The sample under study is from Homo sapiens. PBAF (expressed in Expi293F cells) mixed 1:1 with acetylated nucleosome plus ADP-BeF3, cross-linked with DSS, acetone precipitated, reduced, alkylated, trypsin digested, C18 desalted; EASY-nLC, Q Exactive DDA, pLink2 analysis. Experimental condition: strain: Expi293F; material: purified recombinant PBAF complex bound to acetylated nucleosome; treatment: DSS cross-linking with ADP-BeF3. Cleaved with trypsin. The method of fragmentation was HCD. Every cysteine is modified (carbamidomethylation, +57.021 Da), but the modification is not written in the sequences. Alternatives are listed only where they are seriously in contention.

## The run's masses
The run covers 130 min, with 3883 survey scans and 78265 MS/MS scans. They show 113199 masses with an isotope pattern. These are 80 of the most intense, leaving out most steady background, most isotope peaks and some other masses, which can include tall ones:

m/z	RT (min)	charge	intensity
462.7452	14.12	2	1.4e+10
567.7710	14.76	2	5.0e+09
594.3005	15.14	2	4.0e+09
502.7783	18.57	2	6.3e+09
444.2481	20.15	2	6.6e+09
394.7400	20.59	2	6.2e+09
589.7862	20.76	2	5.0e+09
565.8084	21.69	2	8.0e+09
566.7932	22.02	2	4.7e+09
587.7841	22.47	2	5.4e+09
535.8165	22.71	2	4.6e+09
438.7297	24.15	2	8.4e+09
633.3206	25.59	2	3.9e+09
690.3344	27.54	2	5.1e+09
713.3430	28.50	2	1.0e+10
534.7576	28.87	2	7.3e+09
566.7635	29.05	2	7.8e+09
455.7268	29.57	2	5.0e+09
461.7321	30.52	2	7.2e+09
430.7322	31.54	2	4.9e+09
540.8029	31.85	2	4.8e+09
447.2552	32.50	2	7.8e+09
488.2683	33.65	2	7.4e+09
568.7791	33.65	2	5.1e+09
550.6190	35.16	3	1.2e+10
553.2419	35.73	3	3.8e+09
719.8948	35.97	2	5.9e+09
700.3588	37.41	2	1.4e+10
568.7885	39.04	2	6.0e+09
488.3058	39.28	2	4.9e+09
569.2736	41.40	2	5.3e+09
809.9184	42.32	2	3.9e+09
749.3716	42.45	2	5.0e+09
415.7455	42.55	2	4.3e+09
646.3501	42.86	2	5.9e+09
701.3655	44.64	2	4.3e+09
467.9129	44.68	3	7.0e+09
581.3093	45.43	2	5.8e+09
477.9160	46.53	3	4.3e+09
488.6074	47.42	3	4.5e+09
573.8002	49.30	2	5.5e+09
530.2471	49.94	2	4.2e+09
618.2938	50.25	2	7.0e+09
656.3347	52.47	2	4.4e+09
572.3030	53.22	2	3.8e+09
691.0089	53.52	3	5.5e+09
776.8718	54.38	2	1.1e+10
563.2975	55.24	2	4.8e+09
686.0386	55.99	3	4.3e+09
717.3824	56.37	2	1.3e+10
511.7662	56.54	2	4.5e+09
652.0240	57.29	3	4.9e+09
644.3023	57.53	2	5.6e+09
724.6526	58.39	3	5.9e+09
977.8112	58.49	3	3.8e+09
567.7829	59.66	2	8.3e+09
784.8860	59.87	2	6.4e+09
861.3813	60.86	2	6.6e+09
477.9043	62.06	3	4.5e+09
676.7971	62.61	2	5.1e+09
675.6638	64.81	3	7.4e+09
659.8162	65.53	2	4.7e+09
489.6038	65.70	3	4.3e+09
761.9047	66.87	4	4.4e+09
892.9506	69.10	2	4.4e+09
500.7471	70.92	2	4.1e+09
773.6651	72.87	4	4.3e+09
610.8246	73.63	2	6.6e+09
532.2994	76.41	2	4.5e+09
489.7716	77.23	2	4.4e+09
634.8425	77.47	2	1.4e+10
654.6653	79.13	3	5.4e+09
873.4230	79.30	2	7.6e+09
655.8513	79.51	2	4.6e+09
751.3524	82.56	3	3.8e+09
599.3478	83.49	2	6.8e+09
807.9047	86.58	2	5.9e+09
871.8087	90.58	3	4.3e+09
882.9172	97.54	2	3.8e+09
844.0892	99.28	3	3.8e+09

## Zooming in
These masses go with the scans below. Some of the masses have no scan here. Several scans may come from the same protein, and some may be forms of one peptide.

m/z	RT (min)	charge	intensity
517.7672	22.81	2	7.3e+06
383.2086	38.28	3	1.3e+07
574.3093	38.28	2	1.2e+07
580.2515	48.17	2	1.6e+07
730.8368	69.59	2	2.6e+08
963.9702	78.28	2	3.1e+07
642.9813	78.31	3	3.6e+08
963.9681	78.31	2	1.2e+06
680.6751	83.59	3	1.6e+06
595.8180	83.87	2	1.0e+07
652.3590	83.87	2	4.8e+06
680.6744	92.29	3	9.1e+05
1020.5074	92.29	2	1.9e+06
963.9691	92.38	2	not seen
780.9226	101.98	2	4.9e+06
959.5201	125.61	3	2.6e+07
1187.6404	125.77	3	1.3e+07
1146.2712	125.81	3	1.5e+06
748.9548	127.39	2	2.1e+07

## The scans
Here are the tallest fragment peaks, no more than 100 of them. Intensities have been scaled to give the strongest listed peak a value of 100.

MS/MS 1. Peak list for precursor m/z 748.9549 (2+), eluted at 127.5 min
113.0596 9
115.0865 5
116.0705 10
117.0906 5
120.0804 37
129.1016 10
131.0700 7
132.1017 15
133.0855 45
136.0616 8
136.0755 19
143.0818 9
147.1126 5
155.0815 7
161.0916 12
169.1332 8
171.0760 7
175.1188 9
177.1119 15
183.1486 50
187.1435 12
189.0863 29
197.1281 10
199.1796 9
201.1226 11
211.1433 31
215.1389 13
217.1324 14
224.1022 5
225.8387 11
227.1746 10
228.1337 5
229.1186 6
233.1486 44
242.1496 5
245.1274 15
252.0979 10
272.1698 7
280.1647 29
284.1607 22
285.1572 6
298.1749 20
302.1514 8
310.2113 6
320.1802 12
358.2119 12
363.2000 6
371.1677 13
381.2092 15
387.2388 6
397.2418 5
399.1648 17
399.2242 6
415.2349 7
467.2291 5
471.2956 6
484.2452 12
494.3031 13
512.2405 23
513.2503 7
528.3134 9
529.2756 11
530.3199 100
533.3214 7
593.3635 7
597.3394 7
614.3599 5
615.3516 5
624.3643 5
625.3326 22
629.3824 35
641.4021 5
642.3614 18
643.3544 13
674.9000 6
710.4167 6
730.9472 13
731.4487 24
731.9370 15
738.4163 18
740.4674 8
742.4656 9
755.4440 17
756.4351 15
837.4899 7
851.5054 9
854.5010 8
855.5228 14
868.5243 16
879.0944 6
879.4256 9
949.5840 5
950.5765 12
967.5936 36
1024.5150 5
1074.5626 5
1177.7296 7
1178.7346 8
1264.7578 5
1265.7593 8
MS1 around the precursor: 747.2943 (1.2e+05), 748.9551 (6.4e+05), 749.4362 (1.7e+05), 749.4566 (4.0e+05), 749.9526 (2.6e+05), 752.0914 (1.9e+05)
Interpretation: INGPFLIIVPLSTL - 99%
Source protein: SWI/SNF-related matrix-associated actin-dependent regulator of chromatin subfamily A member 4 (SMARCA4, P51532)
Fragment matches: F immonium 120.08; y1 132.10; y2-18 215.14; b2 228.13; y2 233.15; internal-PLS-18 280.16; b3 285.16; internal-PLS 298.17; internal-GPF 302.15; internal-IVP 310.21; y3 320.18; internal-PFL 358.21; internal-VPLS 397.24; internal-PLST 399.22; internal-GPFL 415.23; internal-PFLI 471.30; b5-17 512.24; b5 529.28; y5 530.32; a6 614.36; b6-17 625.33; y6 629.38; b6 642.36; b7-17 738.42; y7 742.47; b7 755.44; b8-17 851.51; b8 868.52; b9-18 949.58; b9-17 950.58; b9 967.59; b11 1177.73; b11 iso1 1178.73; b12 1264.76

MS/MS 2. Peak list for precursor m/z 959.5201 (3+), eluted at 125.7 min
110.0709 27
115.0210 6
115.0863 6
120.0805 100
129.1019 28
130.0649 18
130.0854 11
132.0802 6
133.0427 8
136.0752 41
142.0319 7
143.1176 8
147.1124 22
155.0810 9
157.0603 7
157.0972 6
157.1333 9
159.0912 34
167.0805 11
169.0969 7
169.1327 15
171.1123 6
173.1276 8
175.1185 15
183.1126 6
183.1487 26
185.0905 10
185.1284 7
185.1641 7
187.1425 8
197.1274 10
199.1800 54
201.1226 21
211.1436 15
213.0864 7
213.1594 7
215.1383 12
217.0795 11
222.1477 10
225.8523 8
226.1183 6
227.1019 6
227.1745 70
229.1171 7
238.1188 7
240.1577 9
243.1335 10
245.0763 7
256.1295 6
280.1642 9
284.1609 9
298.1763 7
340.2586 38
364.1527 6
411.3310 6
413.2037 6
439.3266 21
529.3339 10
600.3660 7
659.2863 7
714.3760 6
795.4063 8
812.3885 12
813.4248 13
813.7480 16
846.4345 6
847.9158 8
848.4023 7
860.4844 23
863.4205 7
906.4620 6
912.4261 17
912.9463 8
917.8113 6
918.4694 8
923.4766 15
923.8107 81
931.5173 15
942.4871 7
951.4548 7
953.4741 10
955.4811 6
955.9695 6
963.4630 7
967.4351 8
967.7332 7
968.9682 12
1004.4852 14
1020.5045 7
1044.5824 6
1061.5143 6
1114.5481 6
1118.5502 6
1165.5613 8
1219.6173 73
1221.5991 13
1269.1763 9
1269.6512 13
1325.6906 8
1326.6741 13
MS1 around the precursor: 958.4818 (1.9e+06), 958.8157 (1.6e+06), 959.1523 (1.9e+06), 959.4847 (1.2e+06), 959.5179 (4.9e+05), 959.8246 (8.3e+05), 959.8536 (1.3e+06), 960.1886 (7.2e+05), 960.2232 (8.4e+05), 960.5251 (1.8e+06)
Interpretation: LIIVPLSTLSNWAYEFDKWAPSVVK - 90%
Source protein: SWI/SNF-related matrix-associated actin-dependent regulator of chromatin subfamily A member 4 (SMARCA4, P51532)
Fragment matches: F immonium 120.08; y1-18 129.10; y1-17 130.09; Y immonium 136.08; y1 147.11; W immonium 159.09; y3^2+ 173.13; a2 199.18; b2 227.17; internal-APS-18 238.12; internal-APS 256.13; internal-PLS-18 280.16; internal-PSV 284.16; internal-PLS 298.18; b3 340.26; a4 411.33; b4 439.33; y5 529.33; y6 600.37; y22^3+ 846.43; y14^2+ 863.42; y17^2+ 1020.50; y19^2+ 1114.55; y21^2+ 1219.62; y23^2+ 1325.69

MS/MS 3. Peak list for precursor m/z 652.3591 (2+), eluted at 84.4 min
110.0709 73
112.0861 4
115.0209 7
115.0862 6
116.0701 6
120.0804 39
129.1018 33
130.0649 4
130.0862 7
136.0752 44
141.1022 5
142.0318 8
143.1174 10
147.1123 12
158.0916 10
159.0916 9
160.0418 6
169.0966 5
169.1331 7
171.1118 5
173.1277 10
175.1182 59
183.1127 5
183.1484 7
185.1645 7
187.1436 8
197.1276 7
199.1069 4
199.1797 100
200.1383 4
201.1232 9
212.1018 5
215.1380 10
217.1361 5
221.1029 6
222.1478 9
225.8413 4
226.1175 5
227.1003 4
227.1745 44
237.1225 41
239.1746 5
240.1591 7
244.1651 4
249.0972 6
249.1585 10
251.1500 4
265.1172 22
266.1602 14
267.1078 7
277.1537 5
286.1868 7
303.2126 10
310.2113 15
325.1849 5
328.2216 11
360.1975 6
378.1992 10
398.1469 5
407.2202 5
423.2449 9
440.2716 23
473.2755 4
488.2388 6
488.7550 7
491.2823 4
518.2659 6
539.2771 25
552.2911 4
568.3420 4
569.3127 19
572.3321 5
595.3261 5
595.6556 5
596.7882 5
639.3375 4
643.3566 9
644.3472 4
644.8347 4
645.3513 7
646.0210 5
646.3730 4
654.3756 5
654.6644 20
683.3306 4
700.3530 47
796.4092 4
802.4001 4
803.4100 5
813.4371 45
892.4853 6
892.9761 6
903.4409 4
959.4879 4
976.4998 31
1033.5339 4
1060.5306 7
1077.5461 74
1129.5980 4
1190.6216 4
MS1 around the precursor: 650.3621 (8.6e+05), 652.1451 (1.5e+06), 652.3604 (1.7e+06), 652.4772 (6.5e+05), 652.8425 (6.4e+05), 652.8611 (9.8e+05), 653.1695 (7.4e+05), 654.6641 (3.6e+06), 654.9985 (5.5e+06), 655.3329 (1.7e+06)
Interpretation: LITYLMEHKR - 99%
Source protein: SWI/SNF-related matrix-associated actin-dependent regulator of chromatin subfamily A member 4 (SMARCA4, P51532) (or a close relative)
Fragment matches: H immonium 110.07; R-17 immonium 112.09; Y immonium 136.08; y1-17 158.09; y1 175.12; internal-IT-28 187.14; internal-IT-18 197.13; a2 199.18; internal-IT 215.14; b2 227.17; internal-TY-28 237.12; internal-EH-18 249.10; internal-YL-28 249.16; internal-TY 265.12; internal-HK 266.16; internal-EH 267.11; internal-YL 277.15; y2-17 286.19; y2 303.21; b3-18 310.21; b3 328.22; internal-ITY 378.20; internal-MEH 398.15; y6^2+ 407.22; y3-17 423.24; y3 440.27; b4-18 473.28; y7^2+ 488.76; b4 491.28; y8^2+ 539.28; y4-17 552.29; y4 569.31; p-18^2+ 643.36; y5-17 683.33; y5 700.35; y6-17 796.41; y6 813.44; y7 976.50; y8 1077.55; b9 1129.60; y9 1190.62

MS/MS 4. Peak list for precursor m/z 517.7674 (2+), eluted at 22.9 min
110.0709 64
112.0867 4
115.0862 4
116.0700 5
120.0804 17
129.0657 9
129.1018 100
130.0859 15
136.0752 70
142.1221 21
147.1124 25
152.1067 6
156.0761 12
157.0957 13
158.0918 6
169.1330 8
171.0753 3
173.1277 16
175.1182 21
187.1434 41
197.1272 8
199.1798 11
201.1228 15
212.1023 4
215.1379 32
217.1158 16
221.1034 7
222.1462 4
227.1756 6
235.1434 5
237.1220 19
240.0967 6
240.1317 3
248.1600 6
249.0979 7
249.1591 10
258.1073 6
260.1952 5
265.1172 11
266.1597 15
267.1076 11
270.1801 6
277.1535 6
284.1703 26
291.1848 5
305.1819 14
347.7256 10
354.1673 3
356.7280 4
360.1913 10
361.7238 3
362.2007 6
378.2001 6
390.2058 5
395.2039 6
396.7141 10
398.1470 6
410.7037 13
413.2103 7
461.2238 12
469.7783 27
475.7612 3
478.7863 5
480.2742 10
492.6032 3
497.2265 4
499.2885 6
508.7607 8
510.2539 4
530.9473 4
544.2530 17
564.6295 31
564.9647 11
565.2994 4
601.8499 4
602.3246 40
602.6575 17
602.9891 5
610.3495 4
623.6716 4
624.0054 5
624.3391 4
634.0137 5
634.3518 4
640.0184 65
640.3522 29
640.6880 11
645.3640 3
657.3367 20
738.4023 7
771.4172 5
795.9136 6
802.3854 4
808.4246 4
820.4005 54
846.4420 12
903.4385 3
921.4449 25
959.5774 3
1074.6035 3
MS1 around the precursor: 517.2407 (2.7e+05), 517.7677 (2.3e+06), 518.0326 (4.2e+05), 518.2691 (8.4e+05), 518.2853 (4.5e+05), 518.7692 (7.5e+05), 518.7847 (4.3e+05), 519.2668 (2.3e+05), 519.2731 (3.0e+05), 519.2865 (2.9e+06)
Interpretation: ITYLMEHK - 99%
Source protein: SWI/SNF-related matrix-associated actin-dependent regulator of chromatin subfamily A member 4 (SMARCA4, P51532) (or a close relative)
Fragment matches: H immonium 110.07; y1-18 129.10; y1-17 130.09; Y immonium 136.08; y1 147.11; a2 187.14; b2-18 197.13; b2 215.14; y2-18 266.16; y2 284.17; b3-18 360.19; b3 378.20; y3-18 395.20; internal-MEH 398.15; y6^2+ 410.70; y3 413.21; y7^2+ 461.22; p-18^2+ 508.76; y4 544.25; y5 657.34; y6-18 802.39; y6 820.40; y7-18 903.44; y7 921.44

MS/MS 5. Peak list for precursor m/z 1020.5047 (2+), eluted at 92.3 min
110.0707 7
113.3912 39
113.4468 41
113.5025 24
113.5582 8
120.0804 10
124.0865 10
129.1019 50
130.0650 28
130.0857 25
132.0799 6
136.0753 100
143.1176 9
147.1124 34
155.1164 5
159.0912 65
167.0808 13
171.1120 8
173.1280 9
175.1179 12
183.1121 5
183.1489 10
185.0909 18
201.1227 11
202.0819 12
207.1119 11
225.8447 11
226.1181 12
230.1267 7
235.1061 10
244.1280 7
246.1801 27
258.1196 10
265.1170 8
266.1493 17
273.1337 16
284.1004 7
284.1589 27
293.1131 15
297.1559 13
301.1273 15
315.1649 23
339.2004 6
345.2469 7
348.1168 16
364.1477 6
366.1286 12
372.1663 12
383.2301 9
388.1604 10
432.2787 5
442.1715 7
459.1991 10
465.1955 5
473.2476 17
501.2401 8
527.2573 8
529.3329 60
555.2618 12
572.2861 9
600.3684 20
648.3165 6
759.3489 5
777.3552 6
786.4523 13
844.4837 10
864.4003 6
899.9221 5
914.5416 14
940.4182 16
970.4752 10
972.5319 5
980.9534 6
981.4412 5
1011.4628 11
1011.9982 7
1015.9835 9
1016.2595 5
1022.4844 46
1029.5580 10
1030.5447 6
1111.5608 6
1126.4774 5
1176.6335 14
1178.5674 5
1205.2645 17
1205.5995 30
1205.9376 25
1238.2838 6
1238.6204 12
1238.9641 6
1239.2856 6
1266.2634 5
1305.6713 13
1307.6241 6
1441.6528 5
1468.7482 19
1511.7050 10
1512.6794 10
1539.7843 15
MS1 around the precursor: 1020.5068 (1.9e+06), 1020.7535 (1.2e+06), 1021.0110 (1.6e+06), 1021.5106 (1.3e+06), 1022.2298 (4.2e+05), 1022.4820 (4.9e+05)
Against scan 2, the neutral mass is about 836.54 Da lighter. The peaks in common include scan 2's y1, y5 and y6.
Interpretation: LSNWAYEFDKWAPSVVK - 90%
Source protein: SWI/SNF-related matrix-associated actin-dependent regulator of chromatin subfamily A member 4 (SMARCA4, P51532)
Fragment matches: F immonium 120.08; y1-18 129.10; y1-17 130.09; Y immonium 136.08; y1 147.11; W immonium 159.09; internal-PS-18 167.08; a2 173.13; b2-18 183.11; internal-PS 185.09; b2 201.12; internal-SN 202.08; internal-AY-28 207.11; internal-AY 235.11; internal-DK 244.13; y2 246.18; internal-YE-28 265.12; internal-PSV-18 266.15; internal-NW-28 273.13; internal-PSV 284.16; internal-YE 293.11; b3-18 297.16; internal-NW 301.13; b3 315.16; y3 345.25; internal-AYE 364.15; internal-NWA 372.17; internal-PSVV 383.23; internal-SNW 388.16; y4 432.28; internal-SNWA 459.20; a4 473.25; b4 501.24; y5 529.33; b5-17 555.26; b5 572.29; y6 600.37; y7 786.45; b7 864.40; y8 914.54; b8 1011.46; p-17^2+ 1012.00; y9 1029.56; b9 1126.48; y10 1176.63; y11 1305.67; y12 1468.75; b12 1511.71; y13 1539.78

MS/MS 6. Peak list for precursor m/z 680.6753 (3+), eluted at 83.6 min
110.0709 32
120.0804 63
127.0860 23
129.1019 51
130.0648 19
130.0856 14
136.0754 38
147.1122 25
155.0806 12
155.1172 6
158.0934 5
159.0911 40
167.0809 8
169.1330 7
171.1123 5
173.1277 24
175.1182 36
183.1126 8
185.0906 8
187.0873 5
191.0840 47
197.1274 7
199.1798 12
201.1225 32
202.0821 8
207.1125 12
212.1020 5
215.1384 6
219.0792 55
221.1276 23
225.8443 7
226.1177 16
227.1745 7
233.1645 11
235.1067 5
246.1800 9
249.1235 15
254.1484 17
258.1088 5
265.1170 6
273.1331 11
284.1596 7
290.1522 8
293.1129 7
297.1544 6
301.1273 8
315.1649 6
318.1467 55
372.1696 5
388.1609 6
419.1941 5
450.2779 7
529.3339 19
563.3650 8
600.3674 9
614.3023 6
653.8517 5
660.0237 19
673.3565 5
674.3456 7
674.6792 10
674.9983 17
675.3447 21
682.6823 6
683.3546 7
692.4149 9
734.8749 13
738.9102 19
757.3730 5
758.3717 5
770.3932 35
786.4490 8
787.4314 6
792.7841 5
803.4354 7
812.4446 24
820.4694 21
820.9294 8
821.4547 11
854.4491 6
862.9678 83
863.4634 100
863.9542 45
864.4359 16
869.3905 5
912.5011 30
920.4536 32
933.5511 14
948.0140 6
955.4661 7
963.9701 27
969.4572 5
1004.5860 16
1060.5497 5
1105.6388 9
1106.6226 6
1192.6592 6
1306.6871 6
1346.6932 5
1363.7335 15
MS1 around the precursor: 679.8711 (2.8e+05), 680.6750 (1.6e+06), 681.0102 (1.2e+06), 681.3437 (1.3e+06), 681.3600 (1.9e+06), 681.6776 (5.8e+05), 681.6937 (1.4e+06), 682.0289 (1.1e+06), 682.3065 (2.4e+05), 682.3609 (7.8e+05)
The same neutral mass as scan 5, at another charge, but 9 min earlier. Shared peaks include that scan's b2, b3, y1, y2, y5, y6 and y7.
Interpretation: LSNWAYEFDKWAPSVVK - 99%
Source protein: SWI/SNF-related matrix-associated actin-dependent regulator of chromatin subfamily A member 4 (SMARCA4, P51532)
Fragment matches: F immonium 120.08; y1-18 129.10; y1-17 130.09; Y immonium 136.08; y1 147.11; W immonium 159.09; y3^2+ 173.13; b2-18 183.11; b2 201.12; y2 246.18; internal-PSV 284.16; b3-18 297.15; b3 315.16; internal-SNW 388.16; y5 529.33; y6 600.37; p-18^3+ 674.68; p-17^3+ 675.00; y12^2+ 734.87; y13^2+ 770.39; y7 786.45; y15^2+ 920.45; y16^2+ 963.97

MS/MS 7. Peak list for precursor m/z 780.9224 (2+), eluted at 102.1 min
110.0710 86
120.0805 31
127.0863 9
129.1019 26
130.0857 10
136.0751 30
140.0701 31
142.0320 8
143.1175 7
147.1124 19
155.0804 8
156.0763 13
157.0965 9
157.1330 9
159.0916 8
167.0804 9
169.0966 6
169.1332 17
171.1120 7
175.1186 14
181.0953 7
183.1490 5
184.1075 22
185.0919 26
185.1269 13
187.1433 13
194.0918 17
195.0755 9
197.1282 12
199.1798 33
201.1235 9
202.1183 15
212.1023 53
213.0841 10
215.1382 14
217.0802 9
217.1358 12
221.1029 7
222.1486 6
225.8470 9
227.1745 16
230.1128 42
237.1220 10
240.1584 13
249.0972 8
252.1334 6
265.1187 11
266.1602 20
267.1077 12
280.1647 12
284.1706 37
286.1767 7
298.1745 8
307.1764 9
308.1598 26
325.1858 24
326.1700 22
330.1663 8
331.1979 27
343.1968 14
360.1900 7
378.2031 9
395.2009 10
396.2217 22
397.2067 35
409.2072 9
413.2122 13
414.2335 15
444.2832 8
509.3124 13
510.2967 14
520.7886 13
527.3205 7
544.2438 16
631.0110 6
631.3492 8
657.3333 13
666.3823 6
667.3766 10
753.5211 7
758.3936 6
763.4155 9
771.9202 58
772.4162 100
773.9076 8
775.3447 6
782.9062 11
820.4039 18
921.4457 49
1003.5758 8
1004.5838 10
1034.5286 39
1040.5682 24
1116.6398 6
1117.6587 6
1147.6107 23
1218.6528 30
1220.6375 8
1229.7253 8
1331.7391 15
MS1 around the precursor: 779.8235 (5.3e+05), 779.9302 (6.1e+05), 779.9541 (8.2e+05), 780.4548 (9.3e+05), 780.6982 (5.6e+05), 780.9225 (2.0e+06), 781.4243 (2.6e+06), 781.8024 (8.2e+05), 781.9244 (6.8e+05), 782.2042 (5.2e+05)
Compared with scan 4, the neutral mass is about 526.31 Da heavier. The peaks in common include that scan's y1, y2, y3, y5, y6 and y7.
Interpretation: QTIALITYLMEHK - 99%
Source protein: SWI/SNF-related matrix-associated actin-dependent regulator of chromatin subfamily A member 4 (SMARCA4, P51532) (or a close relative)
Fragment matches: H immonium 110.07; y1-18 129.10; y1-17 130.09; Y immonium 136.08; y1 147.11; internal-IA-28 157.13; internal-IA 185.13; internal-TI-28 187.14; internal-TI-18 197.13; internal-LI-28 199.18; a2 202.12; b2-18 212.10; b2-17 213.08; internal-TI 215.14; internal-LI 227.17; b2 230.11; internal-TY-28 237.12; internal-EH-18 249.10; internal-TY 265.12; y2-18 266.16; internal-EH 267.11; y2 284.17; internal-TIA 286.18; b3-18 325.19; b3-17 326.17; b3 343.20; internal-ITY-18 360.19; internal-ITY 378.20; y3-18 395.20; b4-18 396.22; b4-17 397.21; y3 413.21; b4 414.23; b5-18 509.31; b5-17 510.30; b5 527.32; y5 657.33; p-18^2+ 771.92; p-17^2+ 772.42; y6 820.40; y7 921.45; y8 1034.53; y9 1147.61; y10 1218.65; y11 1331.74

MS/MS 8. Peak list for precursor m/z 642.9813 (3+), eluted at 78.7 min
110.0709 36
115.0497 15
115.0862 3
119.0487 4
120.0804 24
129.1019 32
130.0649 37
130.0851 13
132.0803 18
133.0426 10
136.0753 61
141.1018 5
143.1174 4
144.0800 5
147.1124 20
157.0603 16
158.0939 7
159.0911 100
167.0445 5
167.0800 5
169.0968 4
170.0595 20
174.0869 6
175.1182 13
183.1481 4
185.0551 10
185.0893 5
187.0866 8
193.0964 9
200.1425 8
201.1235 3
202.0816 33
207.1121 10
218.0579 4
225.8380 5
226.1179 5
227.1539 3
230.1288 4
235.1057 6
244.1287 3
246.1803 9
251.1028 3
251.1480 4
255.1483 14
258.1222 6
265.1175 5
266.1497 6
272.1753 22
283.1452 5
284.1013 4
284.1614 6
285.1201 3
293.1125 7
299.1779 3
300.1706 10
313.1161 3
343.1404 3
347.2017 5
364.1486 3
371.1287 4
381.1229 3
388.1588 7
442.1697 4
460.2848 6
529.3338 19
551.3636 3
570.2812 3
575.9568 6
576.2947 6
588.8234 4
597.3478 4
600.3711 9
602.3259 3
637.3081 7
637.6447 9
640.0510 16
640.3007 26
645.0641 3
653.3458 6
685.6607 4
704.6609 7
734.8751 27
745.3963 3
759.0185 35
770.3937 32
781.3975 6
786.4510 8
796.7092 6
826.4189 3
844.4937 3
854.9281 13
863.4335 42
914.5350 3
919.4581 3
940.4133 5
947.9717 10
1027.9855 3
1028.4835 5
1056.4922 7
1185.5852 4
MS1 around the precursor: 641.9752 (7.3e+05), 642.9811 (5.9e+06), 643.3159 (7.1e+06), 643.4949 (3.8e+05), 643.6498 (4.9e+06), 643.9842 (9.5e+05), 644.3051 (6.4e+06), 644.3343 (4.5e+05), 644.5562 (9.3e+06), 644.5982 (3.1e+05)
Compared with scan 5, the neutral mass is about 113.07 Da lighter. Recurring here: that scan's y1, y2, y5, y6, y7 and y8. Moved by the same mass: scan 5's b4 to 388.16 (b3 here).
Interpretation: SNWAYEFDKWAPSVVK - 99%
Source protein: SWI/SNF-related matrix-associated actin-dependent regulator of chromatin subfamily A member 4 (SMARCA4, P51532)
Fragment matches: F immonium 120.08; y1-18 129.10; y1-17 130.09; Y immonium 136.08; internal-AP-28 141.10; y1 147.11; W immonium 159.09; internal-AP 169.10; a2 174.09; b2-17 185.06; b2 202.08; internal-AY-28 207.11; internal-WA-28 230.13; internal-AY 235.11; internal-DK 244.13; y2 246.18; internal-WA 258.12; internal-YE-28 265.12; internal-PSV-18 266.15; internal-PSV 284.16; internal-YE 293.11; internal-AYE 364.15; b3 388.16; b4-17 442.17; y5 529.33; y14^3+ 575.96; y14^3+ iso1 576.29; y10^2+ 588.82; y6 600.37; p-17^3+ 637.31; p-17^3+ iso1 637.64; y11^2+ 653.35; y12^2+ 734.88; y13^2+ 770.39; y7 786.45; y14-17^2+ 854.93; y14^2+ 863.43; y8 914.54

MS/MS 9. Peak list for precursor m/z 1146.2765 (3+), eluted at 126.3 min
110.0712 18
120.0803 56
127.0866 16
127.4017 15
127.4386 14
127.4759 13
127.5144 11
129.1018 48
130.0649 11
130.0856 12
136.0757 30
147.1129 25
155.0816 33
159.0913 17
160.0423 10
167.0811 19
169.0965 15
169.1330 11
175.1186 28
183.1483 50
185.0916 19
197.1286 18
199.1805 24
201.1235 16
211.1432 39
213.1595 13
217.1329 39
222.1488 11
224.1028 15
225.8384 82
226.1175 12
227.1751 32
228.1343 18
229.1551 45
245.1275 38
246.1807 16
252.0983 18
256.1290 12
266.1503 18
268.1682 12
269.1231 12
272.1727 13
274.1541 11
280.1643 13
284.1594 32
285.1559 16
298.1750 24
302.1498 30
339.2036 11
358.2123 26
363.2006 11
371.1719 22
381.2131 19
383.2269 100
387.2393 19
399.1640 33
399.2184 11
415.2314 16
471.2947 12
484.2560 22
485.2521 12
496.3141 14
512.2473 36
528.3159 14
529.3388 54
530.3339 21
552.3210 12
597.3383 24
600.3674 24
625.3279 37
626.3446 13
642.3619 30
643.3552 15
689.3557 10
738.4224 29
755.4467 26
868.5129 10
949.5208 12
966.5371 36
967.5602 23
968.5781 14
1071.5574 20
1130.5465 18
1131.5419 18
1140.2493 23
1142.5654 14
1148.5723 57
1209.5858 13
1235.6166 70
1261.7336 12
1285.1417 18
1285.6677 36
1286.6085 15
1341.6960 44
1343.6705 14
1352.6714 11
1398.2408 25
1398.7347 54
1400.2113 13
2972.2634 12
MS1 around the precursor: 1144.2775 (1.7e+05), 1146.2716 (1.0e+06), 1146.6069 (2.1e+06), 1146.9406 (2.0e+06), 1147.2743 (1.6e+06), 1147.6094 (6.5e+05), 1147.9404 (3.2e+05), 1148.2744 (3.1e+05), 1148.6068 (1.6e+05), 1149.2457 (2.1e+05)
Interpretation: INGPFLIIVPLSTLSNW[Dioxidation]AYEFDKWAPSVVK - 25%; alternatively INGPFLIIVPLSTLSNWAYEFDKW[Dioxidation]APSVVK - 10%
Source protein: SWI/SNF-related matrix-associated actin-dependent regulator of chromatin subfamily A member 4 (SMARCA4, P51532), if the peptide is right
Fragment matches under the best match: F immonium 120.08; y1-18 129.10; y1-17 130.09; Y immonium 136.08; y1 147.11; W immonium 159.09; b2 228.13; y2-17 229.16; y2 246.18; internal-APS 256.13; internal-PSV-18 266.15; internal-NGP 269.12; internal-PLS-18 280.16; internal-PSV 284.16; b3 285.16; internal-PLS 298.18; internal-GPF 302.15; internal-PFL 358.21; internal-PSVV 383.23; internal-GPFL 415.23; internal-PFLI 471.29; b5-17 512.25; y5 529.34; y6 600.37; b6-17 625.33; b6 642.36; b7-17 738.42; b7 755.45; y19^2+ 1130.55; y21^2+ 1235.62; y22^2+ 1285.14; y23^2+ 1341.70; y24^2+ 1398.24; y24^2+ iso1 1398.73

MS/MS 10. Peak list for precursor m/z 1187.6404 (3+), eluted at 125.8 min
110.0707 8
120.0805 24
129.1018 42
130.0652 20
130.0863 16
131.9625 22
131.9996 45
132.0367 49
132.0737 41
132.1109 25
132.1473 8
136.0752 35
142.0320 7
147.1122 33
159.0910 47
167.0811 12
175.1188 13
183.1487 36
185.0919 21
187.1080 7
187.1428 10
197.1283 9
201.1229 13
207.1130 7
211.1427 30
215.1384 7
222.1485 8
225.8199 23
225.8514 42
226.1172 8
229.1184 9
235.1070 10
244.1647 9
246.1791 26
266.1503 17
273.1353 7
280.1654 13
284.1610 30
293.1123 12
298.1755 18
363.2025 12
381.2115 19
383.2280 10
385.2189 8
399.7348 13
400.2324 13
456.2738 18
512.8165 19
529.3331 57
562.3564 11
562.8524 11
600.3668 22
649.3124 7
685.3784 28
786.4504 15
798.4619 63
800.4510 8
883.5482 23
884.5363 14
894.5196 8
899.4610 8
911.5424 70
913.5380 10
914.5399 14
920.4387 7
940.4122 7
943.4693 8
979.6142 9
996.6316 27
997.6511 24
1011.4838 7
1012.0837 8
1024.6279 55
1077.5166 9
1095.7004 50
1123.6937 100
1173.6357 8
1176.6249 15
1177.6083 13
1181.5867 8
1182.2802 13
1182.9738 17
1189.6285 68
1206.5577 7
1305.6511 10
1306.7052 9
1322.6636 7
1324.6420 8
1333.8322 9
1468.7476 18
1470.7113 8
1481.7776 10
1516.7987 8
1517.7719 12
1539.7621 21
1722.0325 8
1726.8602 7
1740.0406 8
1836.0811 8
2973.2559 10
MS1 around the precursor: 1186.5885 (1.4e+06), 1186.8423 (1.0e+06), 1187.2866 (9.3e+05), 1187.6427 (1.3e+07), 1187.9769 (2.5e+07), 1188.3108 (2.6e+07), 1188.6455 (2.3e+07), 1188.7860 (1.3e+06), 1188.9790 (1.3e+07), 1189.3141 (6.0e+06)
Compared with scan 2, the neutral mass is about 684.36 Da heavier. The peaks in common include scan 2's y1, y5 and y6. Moved by the same mass: scan 2's b2 to 911.54 (b8 here), b3 to 1024.63 (b9 here), b4 to 1123.69 (b10 here).
Interpretation: RINGPFLIIVPLSTLSNWAYEFDKWAPSVVK - 99%
Source protein: SWI/SNF-related matrix-associated actin-dependent regulator of chromatin subfamily A member 4 (SMARCA4, P51532)
Fragment matches: F immonium 120.08; y1-18 129.10; y1-17 130.09; Y immonium 136.08; y1 147.11; W immonium 159.09; internal-PS-18 167.08; internal-PL-28 183.15; internal-PS 185.09; internal-SV 187.11; internal-TL-28 187.14; internal-VP 197.13; internal-LS 201.12; internal-AY-28 207.11; internal-PL 211.14; internal-TL 215.14; internal-AY 235.11; y2 246.18; internal-PSV-18 266.15; internal-PLS-18 280.17; internal-PSV 284.16; internal-YE 293.11; internal-PLS 298.18; internal-PSVV 383.23; y7-17^2+ 385.22; b7^2+ 399.73; b7^2+ iso1 400.23; b8^2+ 456.27; b9^2+ 512.82; y5 529.33; b10^2+ 562.36; y6 600.37; b6 685.38; y7 786.45; b7 798.46; a8 883.55; b8-17 894.52; b8 911.54; y8 914.54; y15^2+ 920.44; a9 996.63; b9 1024.63; a10 1095.70; b10 1123.69; y10 1176.62; b12 1333.83; y12 1468.75; b26^2+ 1516.80; y13 1539.76; b16 1722.03; b17 1836.08

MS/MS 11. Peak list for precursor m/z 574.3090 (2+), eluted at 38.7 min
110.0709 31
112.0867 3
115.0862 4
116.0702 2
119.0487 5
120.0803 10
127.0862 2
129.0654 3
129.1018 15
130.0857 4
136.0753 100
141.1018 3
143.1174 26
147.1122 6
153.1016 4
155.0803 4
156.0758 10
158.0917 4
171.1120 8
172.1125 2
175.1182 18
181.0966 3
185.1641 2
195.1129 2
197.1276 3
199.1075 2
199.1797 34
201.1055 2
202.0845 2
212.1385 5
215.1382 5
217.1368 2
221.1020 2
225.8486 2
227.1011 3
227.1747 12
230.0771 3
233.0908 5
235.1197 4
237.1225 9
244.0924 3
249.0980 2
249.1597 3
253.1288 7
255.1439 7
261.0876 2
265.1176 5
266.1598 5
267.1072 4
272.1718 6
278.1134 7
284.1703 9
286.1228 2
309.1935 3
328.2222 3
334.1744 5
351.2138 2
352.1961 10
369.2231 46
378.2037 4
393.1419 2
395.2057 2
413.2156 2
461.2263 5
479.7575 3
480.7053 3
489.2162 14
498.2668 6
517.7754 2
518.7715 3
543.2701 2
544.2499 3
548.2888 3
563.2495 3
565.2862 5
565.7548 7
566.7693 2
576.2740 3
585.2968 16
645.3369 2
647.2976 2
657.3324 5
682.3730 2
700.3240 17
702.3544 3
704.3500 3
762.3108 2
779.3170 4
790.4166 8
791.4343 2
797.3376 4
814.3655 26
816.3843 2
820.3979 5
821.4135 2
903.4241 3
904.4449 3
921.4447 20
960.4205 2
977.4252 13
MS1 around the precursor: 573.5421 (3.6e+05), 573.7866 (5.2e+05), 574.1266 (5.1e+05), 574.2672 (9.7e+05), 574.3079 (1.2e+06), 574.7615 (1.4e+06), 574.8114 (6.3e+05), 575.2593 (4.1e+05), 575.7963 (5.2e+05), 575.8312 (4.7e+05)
Against scan 4, the neutral mass is about 113.08 Da heavier. Recurring here: that scan's y1, y2, y3, y4, y5, y6, y7 and y7^2+. Moved by the same mass: scan 4's b2 to 328.22 (b3 here).
Interpretation: LITYLMEHK - 99%
Source protein: SWI/SNF-related matrix-associated actin-dependent regulator of chromatin subfamily A member 4 (SMARCA4, P51532) (or a close relative)
Fragment matches: H immonium 110.07; y1-18 129.10; y1-17 130.09; Y immonium 136.08; y1 147.11; a2 199.18; b2 227.17; y2-18 266.16; y2 284.17; b3 328.22; internal-ITY 378.20; y3-18 395.21; y3 413.22; y7^2+ 461.23; y4 544.25; y5 657.33; y6 820.40; y7 921.44

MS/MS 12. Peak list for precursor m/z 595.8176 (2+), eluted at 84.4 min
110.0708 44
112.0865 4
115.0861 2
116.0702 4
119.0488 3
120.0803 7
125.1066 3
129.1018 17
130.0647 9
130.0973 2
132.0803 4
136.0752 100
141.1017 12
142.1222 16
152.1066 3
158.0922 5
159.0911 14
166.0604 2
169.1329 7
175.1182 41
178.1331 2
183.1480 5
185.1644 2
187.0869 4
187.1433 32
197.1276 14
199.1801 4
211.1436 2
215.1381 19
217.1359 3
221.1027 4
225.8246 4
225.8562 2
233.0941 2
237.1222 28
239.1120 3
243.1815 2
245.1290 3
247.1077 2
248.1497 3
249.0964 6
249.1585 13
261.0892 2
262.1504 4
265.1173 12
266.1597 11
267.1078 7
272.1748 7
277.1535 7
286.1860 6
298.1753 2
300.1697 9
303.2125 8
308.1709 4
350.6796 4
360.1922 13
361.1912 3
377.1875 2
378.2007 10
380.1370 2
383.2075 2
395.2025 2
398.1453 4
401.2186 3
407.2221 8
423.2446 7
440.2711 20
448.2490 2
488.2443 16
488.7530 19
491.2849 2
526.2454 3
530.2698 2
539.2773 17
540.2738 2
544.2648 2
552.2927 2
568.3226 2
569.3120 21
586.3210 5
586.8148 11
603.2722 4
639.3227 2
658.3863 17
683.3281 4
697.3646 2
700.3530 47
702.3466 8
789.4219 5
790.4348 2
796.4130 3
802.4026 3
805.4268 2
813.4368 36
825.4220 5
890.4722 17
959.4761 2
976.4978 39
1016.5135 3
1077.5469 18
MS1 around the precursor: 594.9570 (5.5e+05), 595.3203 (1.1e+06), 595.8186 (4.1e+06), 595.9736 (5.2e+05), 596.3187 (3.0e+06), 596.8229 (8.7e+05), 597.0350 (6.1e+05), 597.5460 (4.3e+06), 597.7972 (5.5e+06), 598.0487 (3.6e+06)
Compared with scan 3, the neutral mass is about 113.08 Da lighter. The two peak together, so the shorter may have broken off the longer in the ion source. Shared peaks include scan 3's y4, y5, y6, y6^2+, y7, y7^2+, y8 and y8^2+. Shifted by that mass: that scan's b3 to 215.14 (b2 here), b4 to 378.20 (b3 here), b9 to 1016.51 (b8 here).
Interpretation: ITYLMEHKR - 99%
Source protein: SWI/SNF-related matrix-associated actin-dependent regulator of chromatin subfamily A member 4 (SMARCA4, P51532) (or a close relative)
Fragment matches: H immonium 110.07; R-17 immonium 112.09; Y immonium 136.08; y1-17 158.09; y1 175.12; a2 187.14; b2-18 197.13; b2 215.14; internal-LM-28 217.14; internal-ME-28 233.09; internal-TY-28 237.12; internal-EH-28 239.11; internal-LM 245.13; internal-TY-18 247.11; internal-EH-18 249.10; internal-YL-28 249.16; internal-ME 261.09; internal-TY 265.12; internal-HK 266.16; internal-EH 267.11; internal-YL 277.15; y2-17 286.19; y2 303.21; y5^2+ 350.68; b3-18 360.19; b3 378.20; internal-MEH-18 380.14; internal-EHK 395.20; internal-MEH 398.15; y6^2+ 407.22; y3-17 423.24; y3 440.27; y7^2+ 488.75; b4 491.28; internal-MEHK 526.25; y8-18^2+ 530.27; y8^2+ 539.28; y4 569.31; p-18^2+ 586.81; y5-17 683.33; y5 700.35; y6-17 796.41; y6 813.44; y7-17 959.48; y7 976.50; b8 1016.51; y8 1077.55

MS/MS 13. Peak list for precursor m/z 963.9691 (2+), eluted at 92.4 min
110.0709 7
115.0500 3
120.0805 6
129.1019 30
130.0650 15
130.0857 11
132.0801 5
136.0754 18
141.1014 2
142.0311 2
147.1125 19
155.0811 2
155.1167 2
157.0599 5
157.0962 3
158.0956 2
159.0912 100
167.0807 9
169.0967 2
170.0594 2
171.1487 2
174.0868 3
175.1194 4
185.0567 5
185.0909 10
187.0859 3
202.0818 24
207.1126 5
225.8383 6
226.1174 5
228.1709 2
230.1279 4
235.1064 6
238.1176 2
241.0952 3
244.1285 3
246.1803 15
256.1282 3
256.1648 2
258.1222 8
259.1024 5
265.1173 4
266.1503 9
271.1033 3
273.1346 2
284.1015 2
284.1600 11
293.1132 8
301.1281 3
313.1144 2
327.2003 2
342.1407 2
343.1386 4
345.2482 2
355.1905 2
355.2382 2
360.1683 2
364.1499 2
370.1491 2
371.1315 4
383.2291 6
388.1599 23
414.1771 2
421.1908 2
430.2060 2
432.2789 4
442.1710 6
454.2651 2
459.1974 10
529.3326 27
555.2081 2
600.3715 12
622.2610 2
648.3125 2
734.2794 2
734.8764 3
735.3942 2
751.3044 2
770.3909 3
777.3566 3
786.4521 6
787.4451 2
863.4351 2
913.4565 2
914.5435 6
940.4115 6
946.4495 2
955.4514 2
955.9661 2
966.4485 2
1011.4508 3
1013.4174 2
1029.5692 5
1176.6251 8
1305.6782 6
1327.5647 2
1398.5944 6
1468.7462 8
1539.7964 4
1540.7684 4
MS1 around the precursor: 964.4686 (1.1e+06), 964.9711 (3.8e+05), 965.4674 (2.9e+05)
The same neutral mass as scan 8, at another charge, but 14 min later. Recurring here: scan 8's y2, y5, y6, y7, y8, y12^2+, y13^2+ and y14^2+.
Interpretation: SNWAYEFDKWAPSVVK - 99%
Source protein: SWI/SNF-related matrix-associated actin-dependent regulator of chromatin subfamily A member 4 (SMARCA4, P51532)
Fragment matches: F immonium 120.08; y1-18 129.10; y1-17 130.09; Y immonium 136.08; internal-AP-28 141.10; y1 147.11; internal-PS-28 157.10; W immonium 159.09; internal-PS-18 167.08; internal-AP 169.10; a2 174.09; b2-17 185.06; internal-PS 185.09; b2 202.08; internal-AY-28 207.11; y2-18 228.17; internal-WA-28 230.13; internal-AY 235.11; internal-APS-18 238.12; internal-DK 244.13; y2 246.18; internal-APS 256.13; internal-WA 258.12; internal-YE-28 265.12; internal-PSV-18 266.15; internal-NW-28 273.13; internal-PSV 284.16; internal-YE 293.11; internal-NW 301.13; y3 345.25; a3 360.17; internal-AYE 364.15; b3-18 370.15; b3-17 371.13; internal-PSVV 383.23; b3 388.16; internal-DKW 430.21; y4 432.28; b4-17 442.17; b4 459.20; y5 529.33; internal-YEFD 555.21; y6 600.37; b5 622.26; b6-17 734.28; y12^2+ 734.88; b6 751.30; y13^2+ 770.39; y7 786.45; y14^2+ 863.44; y8 914.54; p-17^2+ 955.45; y9 1029.57; y10 1176.63; y11 1305.68; b10 1327.56; b11 1398.59; y12 1468.75; y13 1539.80

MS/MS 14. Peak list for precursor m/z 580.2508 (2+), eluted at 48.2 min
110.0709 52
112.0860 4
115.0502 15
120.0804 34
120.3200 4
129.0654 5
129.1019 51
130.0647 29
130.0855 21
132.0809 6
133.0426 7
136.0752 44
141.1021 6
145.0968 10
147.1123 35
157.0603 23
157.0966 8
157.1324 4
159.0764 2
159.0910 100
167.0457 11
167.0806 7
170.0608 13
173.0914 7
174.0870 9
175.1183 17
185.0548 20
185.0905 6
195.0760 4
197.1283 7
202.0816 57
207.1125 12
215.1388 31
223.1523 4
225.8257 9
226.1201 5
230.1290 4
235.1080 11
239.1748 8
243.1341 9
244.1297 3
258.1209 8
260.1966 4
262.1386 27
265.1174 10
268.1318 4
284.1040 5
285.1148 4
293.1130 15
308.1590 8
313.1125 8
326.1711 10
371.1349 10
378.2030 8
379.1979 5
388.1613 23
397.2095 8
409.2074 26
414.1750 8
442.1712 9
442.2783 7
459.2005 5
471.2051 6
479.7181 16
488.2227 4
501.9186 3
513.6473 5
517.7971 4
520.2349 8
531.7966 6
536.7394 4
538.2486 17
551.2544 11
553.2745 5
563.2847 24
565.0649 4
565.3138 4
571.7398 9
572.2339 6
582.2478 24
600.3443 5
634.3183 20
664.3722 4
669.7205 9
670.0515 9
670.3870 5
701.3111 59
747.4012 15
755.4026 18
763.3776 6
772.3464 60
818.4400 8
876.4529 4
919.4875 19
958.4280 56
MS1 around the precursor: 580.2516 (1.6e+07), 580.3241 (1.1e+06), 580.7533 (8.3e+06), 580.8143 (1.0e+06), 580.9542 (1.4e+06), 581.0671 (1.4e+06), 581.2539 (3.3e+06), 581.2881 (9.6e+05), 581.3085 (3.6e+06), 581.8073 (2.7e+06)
Compared with scan 8, this peptide measures about 767.44 Da lighter. The peaks in common include scan 8's b2, b3 and y1. Moved by the same mass, divided by the ion's charge: scan 8's y14^2+ to 479.72 (y7^2+ here).
Interpretation: SNWAYEFDK - 99%
Source protein: SWI/SNF-related matrix-associated actin-dependent regulator of chromatin subfamily A member 4 (SMARCA4, P51532)
Fragment matches: F immonium 120.08; y1-18 129.10; y1-17 130.09; Y immonium 136.08; y1 147.11; W immonium 159.09; a2 174.09; b2-17 185.05; b2 202.08; internal-AY-28 207.11; internal-WA-28 230.13; internal-AY 235.11; y2-18 244.13; internal-WA 258.12; y2 262.14; internal-YE-28 265.12; internal-YE 293.11; b3-17 371.13; b3 388.16; y3 409.21; b4-17 442.17; b4 459.20; y7-17^2+ 471.21; y7^2+ 479.72; y4-18 520.23; y8^2+ 536.74; y4 538.25; p-17^2+ 571.74; y5 701.31; y6 772.35; y7 958.43

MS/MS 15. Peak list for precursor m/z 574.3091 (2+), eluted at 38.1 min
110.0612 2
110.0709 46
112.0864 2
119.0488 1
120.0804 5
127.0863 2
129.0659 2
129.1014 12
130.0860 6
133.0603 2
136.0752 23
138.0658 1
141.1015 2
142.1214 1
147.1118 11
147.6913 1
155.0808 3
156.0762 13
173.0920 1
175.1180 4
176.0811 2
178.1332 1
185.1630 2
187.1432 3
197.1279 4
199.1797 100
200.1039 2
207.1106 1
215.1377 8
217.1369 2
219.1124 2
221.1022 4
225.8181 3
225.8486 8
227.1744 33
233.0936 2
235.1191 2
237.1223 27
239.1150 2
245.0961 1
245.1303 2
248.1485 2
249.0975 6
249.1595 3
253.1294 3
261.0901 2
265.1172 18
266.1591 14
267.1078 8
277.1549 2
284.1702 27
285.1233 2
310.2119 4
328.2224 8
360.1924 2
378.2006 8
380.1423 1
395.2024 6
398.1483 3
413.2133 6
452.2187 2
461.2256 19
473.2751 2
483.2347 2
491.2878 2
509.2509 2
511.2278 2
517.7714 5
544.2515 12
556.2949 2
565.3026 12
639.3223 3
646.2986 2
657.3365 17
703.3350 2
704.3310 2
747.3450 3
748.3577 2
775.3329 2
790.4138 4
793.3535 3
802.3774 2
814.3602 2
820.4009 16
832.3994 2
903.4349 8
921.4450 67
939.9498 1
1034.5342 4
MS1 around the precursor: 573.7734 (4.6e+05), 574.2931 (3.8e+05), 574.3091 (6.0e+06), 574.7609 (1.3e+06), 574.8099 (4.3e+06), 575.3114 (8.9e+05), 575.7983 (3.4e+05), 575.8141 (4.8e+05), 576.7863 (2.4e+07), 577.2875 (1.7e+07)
The same precursor as scan 11. Shared peaks include scan 11's y1, y2, y3, y4, y5, y6, y7 and y7^2+.
Interpretation: LITYLMEHK - 99%
Source protein: SWI/SNF-related matrix-associated actin-dependent regulator of chromatin subfamily A member 4 (SMARCA4, P51532) (or a close relative)
Fragment matches: H immonium 110.07; y1-18 129.10; y1-17 130.09; Y immonium 136.08; y1 147.11; internal-IT-28 187.14; internal-IT-18 197.13; a2 199.18; internal-IT 215.14; internal-LM-28 217.14; b2 227.17; internal-ME-28 233.09; internal-TY-28 237.12; internal-EH-28 239.12; internal-LM 245.13; internal-EH-18 249.10; internal-YL-28 249.16; internal-ME 261.09; internal-TY 265.12; y2-18 266.16; internal-EH 267.11; internal-YL 277.15; y2 284.17; b3-18 310.21; b3 328.22; internal-ITY-18 360.19; internal-ITY 378.20; y3-18 395.20; internal-MEH 398.15; y3 413.21; y7-18^2+ 452.22; y7^2+ 461.23; b4-18 473.28; b4 491.29; y8-17^2+ 509.25; internal-LMEH 511.23; y8^2+ 517.77; y4 544.25; p-18^2+ 565.30; y5-18 639.32; y5 657.34; y6 820.40; y7-18 903.43; y7 921.45; y8 1034.53

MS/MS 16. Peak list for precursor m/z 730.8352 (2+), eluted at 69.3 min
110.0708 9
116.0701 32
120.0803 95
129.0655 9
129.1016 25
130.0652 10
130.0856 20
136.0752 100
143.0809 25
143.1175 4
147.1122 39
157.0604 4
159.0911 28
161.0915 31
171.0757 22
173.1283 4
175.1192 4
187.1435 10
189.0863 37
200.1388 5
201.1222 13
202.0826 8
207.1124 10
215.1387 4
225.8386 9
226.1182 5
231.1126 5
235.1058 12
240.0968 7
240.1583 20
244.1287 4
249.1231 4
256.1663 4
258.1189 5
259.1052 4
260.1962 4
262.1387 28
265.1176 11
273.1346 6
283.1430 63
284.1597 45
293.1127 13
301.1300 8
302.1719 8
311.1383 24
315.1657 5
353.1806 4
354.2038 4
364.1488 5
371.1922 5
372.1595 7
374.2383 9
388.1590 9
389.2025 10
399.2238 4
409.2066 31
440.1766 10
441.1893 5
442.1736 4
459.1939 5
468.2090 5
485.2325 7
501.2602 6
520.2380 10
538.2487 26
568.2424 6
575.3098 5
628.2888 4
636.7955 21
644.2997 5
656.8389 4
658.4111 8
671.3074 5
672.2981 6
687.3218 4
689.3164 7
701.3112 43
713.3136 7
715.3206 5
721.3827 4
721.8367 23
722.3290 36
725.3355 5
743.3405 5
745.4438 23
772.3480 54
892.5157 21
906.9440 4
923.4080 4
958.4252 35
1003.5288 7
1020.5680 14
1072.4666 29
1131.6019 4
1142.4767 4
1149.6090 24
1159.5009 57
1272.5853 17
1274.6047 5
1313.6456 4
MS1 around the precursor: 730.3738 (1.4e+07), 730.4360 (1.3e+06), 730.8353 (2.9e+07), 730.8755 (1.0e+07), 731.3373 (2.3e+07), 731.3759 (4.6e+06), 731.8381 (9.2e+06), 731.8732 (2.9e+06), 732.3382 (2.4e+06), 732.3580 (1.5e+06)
Relative to scan 14, this peptide measures about 301.17 Da heavier. Recurring here: that scan's y1, y2, y3, y4, y5, y6 and y7. Moved by the same mass, divided by the ion's charge: scan 14's b3 to 689.32 (b6 here), y8^2+ to 687.32 (y11^2+ here).
Interpretation: STLSNWAYEFDK - 99%
Source protein: SWI/SNF-related matrix-associated actin-dependent regulator of chromatin subfamily A member 4 (SMARCA4, P51532)
Fragment matches: F immonium 120.08; y1-18 129.10; y1-17 130.09; Y immonium 136.08; y1 147.11; W immonium 159.09; a2 161.09; b2-18 171.08; internal-LS-28 173.13; internal-TL-28 187.14; b2 189.09; internal-LS 201.12; internal-SN 202.08; internal-AY-28 207.11; internal-TL 215.14; internal-AY 235.11; y2-18 244.13; y2 262.14; internal-YE-28 265.12; internal-NW-28 273.13; b3-18 284.16; internal-YE 293.11; internal-NW 301.13; b3 302.17; internal-LSN 315.17; internal-AYE 364.15; b4-18 371.19; internal-SNW 388.16; b4 389.20; y3 409.21; internal-YEF 440.18; internal-SNWA 459.19; b5-18 485.23; y4-18 520.24; y4 538.25; y10-17^2+ 628.29; y10^2+ 636.80; b6-18 671.31; b6-17 672.30; y11^2+ 687.32; b6 689.32; y5 701.31; p-18^2+ 721.84; p-17^2+ 722.33; y6 772.35; y7 958.43; y8 1072.47; y9-17 1142.48; y9 1159.50; y10 1272.59

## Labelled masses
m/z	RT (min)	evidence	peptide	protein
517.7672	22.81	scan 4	ITYLMEHK	SMARCA4 (or a close relative)
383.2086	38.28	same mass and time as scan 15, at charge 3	LITYLMEHK	SMARCA4 (or a close relative)
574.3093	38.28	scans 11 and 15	LITYLMEHK	SMARCA4 (or a close relative)
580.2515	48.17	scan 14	SNWAYEFDK	SMARCA4
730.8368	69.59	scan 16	STLSNWAYEFDK	SMARCA4
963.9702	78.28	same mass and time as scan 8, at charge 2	SNWAYEFDKWAPSVVK	SMARCA4
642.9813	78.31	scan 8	SNWAYEFDKWAPSVVK	SMARCA4
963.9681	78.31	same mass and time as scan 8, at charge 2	SNWAYEFDKWAPSVVK	SMARCA4
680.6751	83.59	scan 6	LSNWAYEFDKWAPSVVK	SMARCA4
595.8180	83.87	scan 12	ITYLMEHKR	SMARCA4 (or a close relative)
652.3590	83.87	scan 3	LITYLMEHKR	SMARCA4 (or a close relative)
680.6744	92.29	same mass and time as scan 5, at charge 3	LSNWAYEFDKWAPSVVK	SMARCA4
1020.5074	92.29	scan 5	LSNWAYEFDKWAPSVVK	SMARCA4
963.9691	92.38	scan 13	SNWAYEFDKWAPSVVK	SMARCA4
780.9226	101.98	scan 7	QTIALITYLMEHK	SMARCA4 (or a close relative)
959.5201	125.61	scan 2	LIIVPLSTLSNWAYEFDKWAPSVVK	SMARCA4
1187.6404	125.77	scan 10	RINGPFLIIVPLSTLSNWAYEFDKWAPSVVK	SMARCA4
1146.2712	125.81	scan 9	INGPFLIIVPLSTLSNW[Dioxidation]AYEFDKWAPSVVK (only a guess)	SMARCA4, if the peptide is right
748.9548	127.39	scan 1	INGPFLIIVPLSTL	SMARCA4

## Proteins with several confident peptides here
- Scans 1, 2, 3, 4, 5, 6, 7, 8, 10, 11, 12, 13, 14, 15 and 16: 12 peptides of SWI/SNF-related matrix-associated actin-dependent regulator of chromatin subfamily A member 4 (SMARCA4, P51532). These scans cover residues 788-831 of its 1647 residues. 5 of the peptides could also come from a close relative. Scan 9 may belong here too.